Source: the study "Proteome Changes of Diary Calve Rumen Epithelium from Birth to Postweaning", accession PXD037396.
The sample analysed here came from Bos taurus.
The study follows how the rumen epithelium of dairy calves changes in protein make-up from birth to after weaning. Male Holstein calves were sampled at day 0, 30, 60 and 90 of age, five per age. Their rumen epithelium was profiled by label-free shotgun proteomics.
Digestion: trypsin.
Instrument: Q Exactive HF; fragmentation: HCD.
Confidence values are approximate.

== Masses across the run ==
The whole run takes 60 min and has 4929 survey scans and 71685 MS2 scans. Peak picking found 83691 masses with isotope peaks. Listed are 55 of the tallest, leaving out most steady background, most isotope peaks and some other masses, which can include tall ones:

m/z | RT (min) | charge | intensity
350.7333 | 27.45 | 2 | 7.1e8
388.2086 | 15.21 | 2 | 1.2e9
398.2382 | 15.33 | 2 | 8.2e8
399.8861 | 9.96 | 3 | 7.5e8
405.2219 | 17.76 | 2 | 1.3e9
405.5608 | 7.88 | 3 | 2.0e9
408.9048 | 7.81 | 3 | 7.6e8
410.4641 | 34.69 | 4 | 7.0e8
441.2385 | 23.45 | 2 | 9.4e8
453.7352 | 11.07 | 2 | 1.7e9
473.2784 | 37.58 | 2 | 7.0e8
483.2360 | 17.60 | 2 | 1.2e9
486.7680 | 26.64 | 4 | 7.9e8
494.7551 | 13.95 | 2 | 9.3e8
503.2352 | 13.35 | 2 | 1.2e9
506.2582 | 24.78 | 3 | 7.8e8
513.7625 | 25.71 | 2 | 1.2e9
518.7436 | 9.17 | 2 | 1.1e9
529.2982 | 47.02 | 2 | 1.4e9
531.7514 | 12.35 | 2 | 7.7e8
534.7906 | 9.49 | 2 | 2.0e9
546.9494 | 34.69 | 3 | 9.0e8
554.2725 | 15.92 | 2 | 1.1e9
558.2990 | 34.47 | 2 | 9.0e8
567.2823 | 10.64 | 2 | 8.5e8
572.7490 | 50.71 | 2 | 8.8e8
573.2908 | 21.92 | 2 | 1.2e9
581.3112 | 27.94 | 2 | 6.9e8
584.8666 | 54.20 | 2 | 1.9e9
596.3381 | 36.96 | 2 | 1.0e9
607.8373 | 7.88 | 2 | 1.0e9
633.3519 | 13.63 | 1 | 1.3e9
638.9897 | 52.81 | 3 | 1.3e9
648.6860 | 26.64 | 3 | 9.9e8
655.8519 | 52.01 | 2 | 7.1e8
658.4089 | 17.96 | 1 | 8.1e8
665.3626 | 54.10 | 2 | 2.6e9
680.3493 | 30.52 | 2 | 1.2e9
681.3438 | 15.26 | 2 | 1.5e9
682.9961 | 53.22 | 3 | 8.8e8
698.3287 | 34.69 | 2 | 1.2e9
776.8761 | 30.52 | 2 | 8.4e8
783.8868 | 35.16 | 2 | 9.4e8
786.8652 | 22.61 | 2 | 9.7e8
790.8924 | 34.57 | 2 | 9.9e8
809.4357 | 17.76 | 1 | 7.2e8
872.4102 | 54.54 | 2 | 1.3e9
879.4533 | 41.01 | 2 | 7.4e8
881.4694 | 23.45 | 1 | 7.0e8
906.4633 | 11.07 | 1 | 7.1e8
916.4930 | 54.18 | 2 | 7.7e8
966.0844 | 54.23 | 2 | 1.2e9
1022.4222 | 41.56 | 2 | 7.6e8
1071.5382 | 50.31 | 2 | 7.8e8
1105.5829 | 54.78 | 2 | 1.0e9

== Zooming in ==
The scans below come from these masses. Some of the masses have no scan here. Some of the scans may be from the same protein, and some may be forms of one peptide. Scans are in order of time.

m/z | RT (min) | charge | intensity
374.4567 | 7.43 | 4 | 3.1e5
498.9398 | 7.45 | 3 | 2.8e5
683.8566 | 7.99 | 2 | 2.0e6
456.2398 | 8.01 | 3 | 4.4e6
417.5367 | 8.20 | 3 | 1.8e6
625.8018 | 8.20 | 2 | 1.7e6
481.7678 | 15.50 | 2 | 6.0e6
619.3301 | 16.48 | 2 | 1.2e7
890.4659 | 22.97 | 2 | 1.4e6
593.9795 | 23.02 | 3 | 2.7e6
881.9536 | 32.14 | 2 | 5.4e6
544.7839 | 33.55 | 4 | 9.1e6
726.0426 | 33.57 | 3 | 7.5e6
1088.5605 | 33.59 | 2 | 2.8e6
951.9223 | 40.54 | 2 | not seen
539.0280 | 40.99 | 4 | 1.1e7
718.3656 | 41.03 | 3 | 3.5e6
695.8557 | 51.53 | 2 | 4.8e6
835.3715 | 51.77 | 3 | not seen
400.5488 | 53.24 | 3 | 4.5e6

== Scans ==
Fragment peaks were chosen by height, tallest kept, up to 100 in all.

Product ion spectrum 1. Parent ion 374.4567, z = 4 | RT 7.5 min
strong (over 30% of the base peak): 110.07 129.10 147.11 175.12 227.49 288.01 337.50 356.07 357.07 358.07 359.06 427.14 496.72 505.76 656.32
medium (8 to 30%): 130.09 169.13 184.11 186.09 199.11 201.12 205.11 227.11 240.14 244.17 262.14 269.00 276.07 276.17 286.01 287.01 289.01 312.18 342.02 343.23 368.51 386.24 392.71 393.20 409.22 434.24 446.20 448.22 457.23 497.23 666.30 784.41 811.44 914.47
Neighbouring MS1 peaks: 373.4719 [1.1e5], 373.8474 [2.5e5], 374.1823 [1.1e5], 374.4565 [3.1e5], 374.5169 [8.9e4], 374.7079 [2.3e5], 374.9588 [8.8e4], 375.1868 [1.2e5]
Matched peaks:
110.07,imm H
175.12,y1
505.76,y8^2+
656.32,y5
337.50,y8^3+
448.22,y7-H2O^2+
392.71,y6^2+
784.41,y6
497.23,y8-NH3^2+
386.24,b4
457.23,y7^2+
276.17,y2
262.14,y6^3+
Peptide matches: {"KISGVPEKENHTR": "near certain, 99%"}
From: heme oxygenase (biliverdin-producing) (HMOX2, F1MTY9)

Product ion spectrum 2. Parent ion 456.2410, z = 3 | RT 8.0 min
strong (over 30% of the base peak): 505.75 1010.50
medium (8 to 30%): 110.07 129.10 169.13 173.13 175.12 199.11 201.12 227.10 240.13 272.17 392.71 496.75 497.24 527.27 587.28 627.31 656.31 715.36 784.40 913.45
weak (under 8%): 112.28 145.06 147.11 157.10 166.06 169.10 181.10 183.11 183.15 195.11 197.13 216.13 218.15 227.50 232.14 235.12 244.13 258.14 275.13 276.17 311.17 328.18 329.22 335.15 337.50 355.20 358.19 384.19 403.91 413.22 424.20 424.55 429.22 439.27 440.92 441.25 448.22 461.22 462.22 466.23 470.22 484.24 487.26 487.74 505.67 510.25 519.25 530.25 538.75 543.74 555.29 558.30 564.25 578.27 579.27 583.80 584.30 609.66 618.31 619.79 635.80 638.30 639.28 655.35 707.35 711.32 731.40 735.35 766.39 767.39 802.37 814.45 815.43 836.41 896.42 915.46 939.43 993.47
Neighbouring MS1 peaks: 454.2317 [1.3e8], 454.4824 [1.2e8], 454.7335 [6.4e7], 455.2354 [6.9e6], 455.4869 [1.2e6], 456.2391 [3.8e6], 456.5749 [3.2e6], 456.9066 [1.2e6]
Relative to scan 1, this peptide measures about 128.10 Da lighter. Shared peaks include scan 1's y1, y2, y5, y6, y6^2+ and y8^2+. Shifted by that mass: that scan's b4 to 258.14 (b3 here).
Matched peaks:
505.75,y8^2+
1010.50,y8
784.40,y6
627.31,y11^2+
129.10,int. GV-CO
656.31,y5
913.45,y7
173.13,a2
240.13,b3-H2O
110.07,imm H
175.12,y1
227.10,int. PE
199.11,int. PE-CO
392.71,y6^2+
497.24,y8-NH3^2+
527.27,y4
201.12,b2
169.13,int. VP-CO
496.75,y8-H2O^2+
258.14,b3
244.13,int. SGV
197.13,int. VP
276.17,y2
448.22,y7-H2O^2+
355.20,int. PEK
584.30,y10^2+ 13C
583.80,y10^2+
993.47,y8-NH3
183.11,b2-H2O
555.29,y9^2+
384.19,y6-NH3^2+
896.42,y7-NH3
735.35,int. PEKENH
145.06,int. SG
618.31,y11-H2O^2+
157.10,int. GV
639.28,y5-NH3
638.30,y5-H2O
510.25,y4-NH3
766.39,y6-H2O
Peptide matches: {"ISGVPEKENHTR": "near certain, 99%"}
From: heme oxygenase (biliverdin-producing) (HMOX2, F1MTY9)

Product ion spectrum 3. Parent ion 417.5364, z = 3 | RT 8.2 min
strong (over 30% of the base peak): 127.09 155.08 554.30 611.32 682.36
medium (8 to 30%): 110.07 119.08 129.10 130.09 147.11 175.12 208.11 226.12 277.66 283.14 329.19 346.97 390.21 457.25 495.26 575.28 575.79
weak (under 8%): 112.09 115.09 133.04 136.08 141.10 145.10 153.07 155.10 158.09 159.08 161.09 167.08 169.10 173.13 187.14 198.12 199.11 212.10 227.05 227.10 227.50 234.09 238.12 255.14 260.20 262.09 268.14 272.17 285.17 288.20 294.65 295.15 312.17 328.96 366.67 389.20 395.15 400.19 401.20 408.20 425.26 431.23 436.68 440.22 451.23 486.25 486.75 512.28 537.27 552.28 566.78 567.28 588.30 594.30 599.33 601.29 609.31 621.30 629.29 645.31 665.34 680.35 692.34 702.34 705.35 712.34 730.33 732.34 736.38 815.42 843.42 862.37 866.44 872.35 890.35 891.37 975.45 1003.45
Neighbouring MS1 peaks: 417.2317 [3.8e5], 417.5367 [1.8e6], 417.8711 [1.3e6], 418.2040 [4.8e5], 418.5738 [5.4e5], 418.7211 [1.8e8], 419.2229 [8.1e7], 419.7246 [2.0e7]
Matched peaks:
575.28,y9^2+
129.10,y1-H2O
147.11,y1
495.26,y8^2+
130.09,y1-NH3
890.35,b7
705.35,y6
486.75,y8-NH3^2+
730.33,b6
486.25,y8-H2O^2+
260.20,y2
262.09,b2
234.09,a2
862.37,a7
112.09,imm R-NH3
436.68,b7-H2O^2+
702.34,a6
872.35,b7-H2O
133.04,imm C(cam)
431.23,y7^2+
Peptide matches: {"TC(cam)QRPSC(cam)TIK": "very likely, 90%"}
From: Ly6/PLAUR domain-containing protein 5 (LYPD5, A6QP04)

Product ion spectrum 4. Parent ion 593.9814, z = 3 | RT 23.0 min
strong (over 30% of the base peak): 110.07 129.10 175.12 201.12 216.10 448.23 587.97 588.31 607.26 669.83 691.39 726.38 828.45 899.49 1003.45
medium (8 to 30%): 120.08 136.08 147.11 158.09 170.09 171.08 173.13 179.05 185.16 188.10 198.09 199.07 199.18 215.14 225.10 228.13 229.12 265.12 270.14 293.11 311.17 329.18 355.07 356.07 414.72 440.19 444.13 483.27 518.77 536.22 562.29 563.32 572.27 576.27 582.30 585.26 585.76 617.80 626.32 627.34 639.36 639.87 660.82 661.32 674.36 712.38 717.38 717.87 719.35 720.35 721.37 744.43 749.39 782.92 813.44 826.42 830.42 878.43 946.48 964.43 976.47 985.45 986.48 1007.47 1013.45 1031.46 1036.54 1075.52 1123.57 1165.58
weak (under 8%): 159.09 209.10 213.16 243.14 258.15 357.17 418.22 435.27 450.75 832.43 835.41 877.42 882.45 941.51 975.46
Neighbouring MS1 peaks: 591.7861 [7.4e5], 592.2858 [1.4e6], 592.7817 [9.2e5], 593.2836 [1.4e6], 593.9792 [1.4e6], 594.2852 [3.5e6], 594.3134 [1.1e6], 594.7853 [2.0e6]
Matched peaks:
669.83,y11^2+
175.12,y1
828.45,y6
588.31,precursor-NH3^3+
899.49,y7
726.38,y12^2+
110.07,imm H
587.97,precursor-H2O^3+
201.12,int. SL
691.39,y5
216.10,b2
173.13,int. SL-CO
198.09,b2-H2O
562.29,y9^2+
782.92,y13^2+
518.77,y8^2+
617.80,y10-NH3^2+
563.32,y4
1123.57,y9
311.17,b3-H2O
639.36,b6-H2O
225.10,int. SH
661.32,y11-NH3^2+
826.42,y14^2+
188.10,a2
199.07,b2-NH3
626.32,y10^2+
717.38,y12-H2O^2+
120.08,imm F
1036.54,y8
414.72,y6^2+
158.09,y1-NH3
440.19,int. SQSH
660.82,y11-H2O^2+
329.18,b3
717.87,y12-NH3^2+
674.36,y5-NH3
882.45,y7-NH3
435.27,y3
209.10,int. HA
Peptide matches: {"QSLLSQSHAHQQFLR": "near certain, 99%"}
From: Spectrin beta chain (SPTBN1, A0A3Q1MXU7)

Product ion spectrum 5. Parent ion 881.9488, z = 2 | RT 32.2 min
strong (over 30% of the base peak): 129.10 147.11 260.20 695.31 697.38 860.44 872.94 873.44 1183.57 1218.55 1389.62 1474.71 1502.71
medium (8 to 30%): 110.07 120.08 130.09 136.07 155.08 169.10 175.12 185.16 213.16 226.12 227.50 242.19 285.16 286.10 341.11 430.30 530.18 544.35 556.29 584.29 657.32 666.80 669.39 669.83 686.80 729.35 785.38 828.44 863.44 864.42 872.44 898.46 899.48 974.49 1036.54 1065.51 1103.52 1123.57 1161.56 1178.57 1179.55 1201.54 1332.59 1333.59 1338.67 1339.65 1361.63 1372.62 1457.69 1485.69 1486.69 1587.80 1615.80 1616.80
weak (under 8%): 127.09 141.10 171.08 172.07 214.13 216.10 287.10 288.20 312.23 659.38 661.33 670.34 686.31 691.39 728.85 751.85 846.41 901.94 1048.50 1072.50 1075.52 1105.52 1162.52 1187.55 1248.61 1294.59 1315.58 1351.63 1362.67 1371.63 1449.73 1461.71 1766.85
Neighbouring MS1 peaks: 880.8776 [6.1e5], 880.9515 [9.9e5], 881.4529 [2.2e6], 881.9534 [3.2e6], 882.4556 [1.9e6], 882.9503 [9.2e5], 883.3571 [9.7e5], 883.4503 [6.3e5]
Matched peaks:
1389.62,b12
260.20,y2
695.31,b12^2+
147.11,y1
1218.55,b10
1502.71,b13
873.44,precursor-NH3^2+ 13C
697.38,b6
1474.71,a13
872.94,precursor-NH3^2+
860.44,b7
129.10,y1-H2O
1616.80,b14 13C
544.35,y5
584.29,b5
1103.52,b9
1587.80,y14-H2O
1615.80,b14
974.49,b8
130.09,y1-NH3
872.44,precursor-H2O^2+
430.30,y4
1361.63,a12
686.80,b12-NH3^2+
242.19,y2-H2O
1333.59,b11 13C
1332.59,b11
1065.51,y9
285.16,int. NGI
1161.56,y10-NH3
1486.69,b13-NH3 13C
1201.54,b10-NH3
136.07,imm Y
666.80,b11^2+
155.08,int. GP
1485.69,b13-NH3
287.10,int. DNG
751.85,b13^2+
659.38,y6
127.09,int. GP-CO
1048.50,y9-NH3
1315.58,b11-NH3
686.31,b12-H2O^2+
172.07,int. NG
214.13,b2
Peptide matches: {"RGPC(cam)IIYNEDNGIIK picked at isotope +1": "very likely, 90%"}
From: Large ribosomal subunit protein uL4 (RPL4, Q58DW0)
Another precursor seems to contribute: (pyro)-QSLLSQSHAHQQFLR, charge 2, m/z 881.95; its peaks: y1 175.12, y2 288.20, y5 691.39, b8 864.42, y7 899.48, y8 1036.54, y9 1123.57, y11 1338.67

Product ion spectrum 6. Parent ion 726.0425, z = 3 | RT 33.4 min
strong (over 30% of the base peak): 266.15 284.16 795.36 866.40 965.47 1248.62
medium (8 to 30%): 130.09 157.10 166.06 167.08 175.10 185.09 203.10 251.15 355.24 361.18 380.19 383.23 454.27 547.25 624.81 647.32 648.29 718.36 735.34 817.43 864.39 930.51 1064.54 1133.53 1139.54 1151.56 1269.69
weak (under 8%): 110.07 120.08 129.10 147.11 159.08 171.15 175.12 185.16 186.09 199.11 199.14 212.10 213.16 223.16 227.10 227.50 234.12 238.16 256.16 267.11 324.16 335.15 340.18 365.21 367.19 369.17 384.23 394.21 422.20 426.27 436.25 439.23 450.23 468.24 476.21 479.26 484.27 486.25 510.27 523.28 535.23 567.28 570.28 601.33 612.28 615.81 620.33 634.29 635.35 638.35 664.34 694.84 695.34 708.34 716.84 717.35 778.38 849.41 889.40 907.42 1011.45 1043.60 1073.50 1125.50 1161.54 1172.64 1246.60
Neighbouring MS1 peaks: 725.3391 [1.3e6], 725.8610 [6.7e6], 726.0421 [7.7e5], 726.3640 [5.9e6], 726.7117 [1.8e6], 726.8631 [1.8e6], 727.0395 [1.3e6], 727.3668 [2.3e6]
Matched peaks:
718.36,y6
1269.69,y11
251.15,b2
817.43,y7
647.32,y5
930.51,y8
380.19,b3
1133.53,b10
907.42,b8
110.07,imm H
510.27,y4
175.12,y1
635.35,y11^2+
1043.60,y9
778.38,b7
324.16,y5^2+
223.16,a2
439.23,y3
479.26,b4
1246.60,b11
664.34,b6
1172.64,y10
Peptide matches: {"IHEVGQNEPELLVAHAYTR": "near certain, 99%"}
From: heme oxygenase (biliverdin-producing) (HMOX2, F1MTY9)
Another precursor seems to contribute: TTPSVVAFTADGER, charge 2, m/z 725.85; its peaks: b2 203.10, y3 361.18, y4 476.21, b5 486.25, y5 547.25, y6 648.29, y7 795.36, y8 866.40, y9 965.47, y10 1064.54, y11 1151.56, y12 1248.62

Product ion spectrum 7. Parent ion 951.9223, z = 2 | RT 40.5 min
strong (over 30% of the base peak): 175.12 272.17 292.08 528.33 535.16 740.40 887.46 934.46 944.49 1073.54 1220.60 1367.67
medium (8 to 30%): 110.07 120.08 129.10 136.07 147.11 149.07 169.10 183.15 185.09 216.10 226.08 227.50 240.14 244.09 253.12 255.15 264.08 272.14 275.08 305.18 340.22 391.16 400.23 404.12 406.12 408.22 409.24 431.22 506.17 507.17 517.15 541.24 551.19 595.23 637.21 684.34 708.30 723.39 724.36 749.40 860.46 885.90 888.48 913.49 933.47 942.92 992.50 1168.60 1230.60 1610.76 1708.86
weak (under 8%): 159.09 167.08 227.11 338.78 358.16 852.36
Matched peaks: no assignments
Peptide matches: no peptide assigned

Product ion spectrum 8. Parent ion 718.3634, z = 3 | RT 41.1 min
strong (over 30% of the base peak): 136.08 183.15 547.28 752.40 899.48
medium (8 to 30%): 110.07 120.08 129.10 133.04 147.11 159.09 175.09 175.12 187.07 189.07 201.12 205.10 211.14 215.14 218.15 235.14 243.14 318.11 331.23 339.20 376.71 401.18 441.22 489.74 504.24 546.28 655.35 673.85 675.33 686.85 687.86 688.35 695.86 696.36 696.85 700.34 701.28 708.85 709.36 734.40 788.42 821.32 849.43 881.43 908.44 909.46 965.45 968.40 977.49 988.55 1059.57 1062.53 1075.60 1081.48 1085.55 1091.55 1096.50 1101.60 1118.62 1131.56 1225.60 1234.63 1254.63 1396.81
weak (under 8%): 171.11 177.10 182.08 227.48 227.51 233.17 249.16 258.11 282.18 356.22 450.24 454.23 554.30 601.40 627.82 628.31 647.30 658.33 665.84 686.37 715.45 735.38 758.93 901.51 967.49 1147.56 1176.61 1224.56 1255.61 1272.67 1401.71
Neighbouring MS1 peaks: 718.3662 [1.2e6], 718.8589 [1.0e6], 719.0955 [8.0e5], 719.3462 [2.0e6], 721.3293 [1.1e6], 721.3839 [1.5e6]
Matched peaks:
752.40,y6
136.08,imm Y
899.48,y7
175.12,y1
1062.53,y8
120.08,imm F
1091.55,b10
655.35,y5
376.71,y6^2+
881.43,b8
441.22,b8^2+
110.07,imm H
1254.63,b11
734.40,y6-H2O
489.74,b9^2+
546.28,b10^2+
1401.71,b12
1272.67,y10
450.24,y7^2+
735.38,y6-NH3
554.30,y4
282.18,int. APL
627.82,b11^2+
Peptide matches: {"NKDHPAFAPLYFPTELHR": "very likely, 90%"}
From: heme oxygenase (biliverdin-producing) (HMOX2, F1MTY9)
Another precursor seems to contribute: GFVDDIIQPSSTR, charge 2, m/z 717.86; its peaks: b2 205.10, y5 547.28, b6 647.30, y7 788.42, y8 901.51, y10 1131.56

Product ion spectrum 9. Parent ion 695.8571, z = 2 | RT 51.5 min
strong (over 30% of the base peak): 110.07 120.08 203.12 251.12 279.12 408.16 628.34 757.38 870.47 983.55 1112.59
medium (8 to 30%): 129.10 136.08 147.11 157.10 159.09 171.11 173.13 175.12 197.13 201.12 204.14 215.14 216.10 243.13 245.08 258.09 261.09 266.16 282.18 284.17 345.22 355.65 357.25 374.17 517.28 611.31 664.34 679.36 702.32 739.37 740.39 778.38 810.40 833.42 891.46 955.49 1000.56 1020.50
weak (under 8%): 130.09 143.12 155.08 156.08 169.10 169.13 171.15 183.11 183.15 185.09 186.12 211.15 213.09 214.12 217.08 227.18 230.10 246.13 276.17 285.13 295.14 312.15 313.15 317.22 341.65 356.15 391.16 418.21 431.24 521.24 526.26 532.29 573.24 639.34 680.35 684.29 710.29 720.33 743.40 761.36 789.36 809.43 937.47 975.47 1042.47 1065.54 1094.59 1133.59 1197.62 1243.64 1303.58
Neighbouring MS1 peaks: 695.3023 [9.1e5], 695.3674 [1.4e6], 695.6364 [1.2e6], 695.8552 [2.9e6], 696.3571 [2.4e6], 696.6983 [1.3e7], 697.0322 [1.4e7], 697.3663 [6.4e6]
Matched peaks:
628.34,y5
251.12,a2
870.47,y7
757.38,y6
1112.59,y9
983.55,y8
279.12,b2
120.08,imm F
408.16,b3
175.12,y1
215.14,int. EL-CO
243.13,int. EL
955.49,b8-H2O
261.09,int. ME
739.37,y6-H2O
374.17,int. MEL
611.31,y5-NH3
521.24,b4
1094.59,y9-H2O
183.15,int. PL-CO
1243.64,y10
211.15,int. PL
418.21,y3
Peptide matches: {"FMELLEPLNER": "near certain, 99%"}
From: Spectrin beta chain (SPTBN1, A0A3Q1MXU7)

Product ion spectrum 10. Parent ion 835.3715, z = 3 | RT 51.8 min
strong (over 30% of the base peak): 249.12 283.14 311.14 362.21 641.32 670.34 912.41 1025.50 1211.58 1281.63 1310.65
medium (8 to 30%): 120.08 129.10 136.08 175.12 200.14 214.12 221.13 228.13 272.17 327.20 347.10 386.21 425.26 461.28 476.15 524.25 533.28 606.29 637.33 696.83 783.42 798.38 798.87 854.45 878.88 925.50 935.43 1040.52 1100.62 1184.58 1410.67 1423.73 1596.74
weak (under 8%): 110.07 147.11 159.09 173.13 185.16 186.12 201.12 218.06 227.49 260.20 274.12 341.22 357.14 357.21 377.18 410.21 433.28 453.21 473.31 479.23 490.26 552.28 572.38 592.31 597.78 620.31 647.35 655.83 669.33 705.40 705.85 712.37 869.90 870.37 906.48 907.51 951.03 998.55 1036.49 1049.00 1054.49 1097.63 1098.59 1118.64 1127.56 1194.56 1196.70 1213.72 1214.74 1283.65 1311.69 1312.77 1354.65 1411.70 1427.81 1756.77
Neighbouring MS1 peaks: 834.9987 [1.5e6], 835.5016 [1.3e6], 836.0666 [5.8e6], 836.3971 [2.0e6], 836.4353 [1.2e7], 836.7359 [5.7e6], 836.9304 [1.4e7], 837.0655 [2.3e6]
Matched peaks: no assignments
Peptide matches: not identified

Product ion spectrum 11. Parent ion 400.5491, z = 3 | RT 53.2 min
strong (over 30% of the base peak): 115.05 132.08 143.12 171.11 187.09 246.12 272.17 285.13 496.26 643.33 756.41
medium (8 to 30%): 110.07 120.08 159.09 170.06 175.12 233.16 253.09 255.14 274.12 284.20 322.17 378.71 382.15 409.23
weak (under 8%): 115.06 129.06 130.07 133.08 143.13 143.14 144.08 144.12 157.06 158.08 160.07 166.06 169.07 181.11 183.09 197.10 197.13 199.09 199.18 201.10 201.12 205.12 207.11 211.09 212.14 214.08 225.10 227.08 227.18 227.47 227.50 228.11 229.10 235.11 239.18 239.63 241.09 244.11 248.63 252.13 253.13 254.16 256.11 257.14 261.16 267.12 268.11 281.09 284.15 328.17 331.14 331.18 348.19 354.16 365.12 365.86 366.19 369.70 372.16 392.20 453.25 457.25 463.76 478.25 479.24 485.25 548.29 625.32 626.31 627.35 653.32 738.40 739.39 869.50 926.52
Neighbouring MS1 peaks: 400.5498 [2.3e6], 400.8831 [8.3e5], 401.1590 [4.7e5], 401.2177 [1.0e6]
Matched peaks:
496.26,y5-NH3
756.41,y7
143.12,a2
171.11,b2
378.71,y7^2+
175.12,y1
739.39,y7-NH3
257.14,y5^2+
369.70,y7-H2O^2+
869.50,y8
738.40,y7-H2O
252.13,int. PGP
Peptide matches: {"AVC(cam)LRSPGPSR": "toss-up, 60%", "AVC(cam)LRSPGSPR": "long shot, 25%"}
The order of two neighbouring residues is in doubt.
From: REC114 meiotic recombination protein (REC114, A0A3Q1MSD3), if the peptide is right

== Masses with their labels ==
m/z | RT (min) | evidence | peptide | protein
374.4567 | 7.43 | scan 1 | KISGVPEKENHTR | HMOX2
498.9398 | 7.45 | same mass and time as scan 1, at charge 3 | KISGVPEKENHTR | HMOX2
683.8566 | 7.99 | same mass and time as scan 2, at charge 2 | ISGVPEKENHTR | HMOX2
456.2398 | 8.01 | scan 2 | ISGVPEKENHTR | HMOX2
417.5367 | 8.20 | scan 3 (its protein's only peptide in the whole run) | TC(cam)QRPSC(cam)TIK | LYPD5 (rests on one peptide)
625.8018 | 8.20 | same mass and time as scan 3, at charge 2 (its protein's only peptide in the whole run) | TC(cam)QRPSC(cam)TIK | LYPD5 (rests on one peptide)
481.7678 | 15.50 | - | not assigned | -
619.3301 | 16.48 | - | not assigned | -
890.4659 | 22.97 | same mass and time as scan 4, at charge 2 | QSLLSQSHAHQQFLR | SPTBN1
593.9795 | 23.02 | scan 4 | QSLLSQSHAHQQFLR | SPTBN1
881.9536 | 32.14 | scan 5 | RGPC(cam)IIYNEDNGIIK picked at isotope +1 | RPL4
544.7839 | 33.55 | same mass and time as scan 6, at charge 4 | IHEVGQNEPELLVAHAYTR | HMOX2
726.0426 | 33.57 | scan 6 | IHEVGQNEPELLVAHAYTR | HMOX2
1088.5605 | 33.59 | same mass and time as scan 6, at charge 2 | IHEVGQNEPELLVAHAYTR | HMOX2
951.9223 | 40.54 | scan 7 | not assigned | -
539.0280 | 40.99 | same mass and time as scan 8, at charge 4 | NKDHPAFAPLYFPTELHR | HMOX2
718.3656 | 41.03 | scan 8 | NKDHPAFAPLYFPTELHR | HMOX2
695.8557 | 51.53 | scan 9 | FMELLEPLNER | SPTBN1
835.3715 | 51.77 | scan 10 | not assigned | -
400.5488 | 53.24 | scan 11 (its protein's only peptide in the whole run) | AVC(cam)LRSPGPSR (uncertain) | REC114, if the peptide is right (rests on one peptide)

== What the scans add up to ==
- Scans 1, 2, 6 and 8: 4 peptides of heme oxygenase (biliverdin-producing) (HMOX2, F1MTY9). These scans cover residues 37-49, 108-125 and 158-176 of its 354 residues.
- Scans 4 and 9: 2 peptides of Spectrin beta chain (SPTBN1, A0A3Q1MXU7). These scans cover residues 1162-1176 and 1467-1477 of its 2363 residues.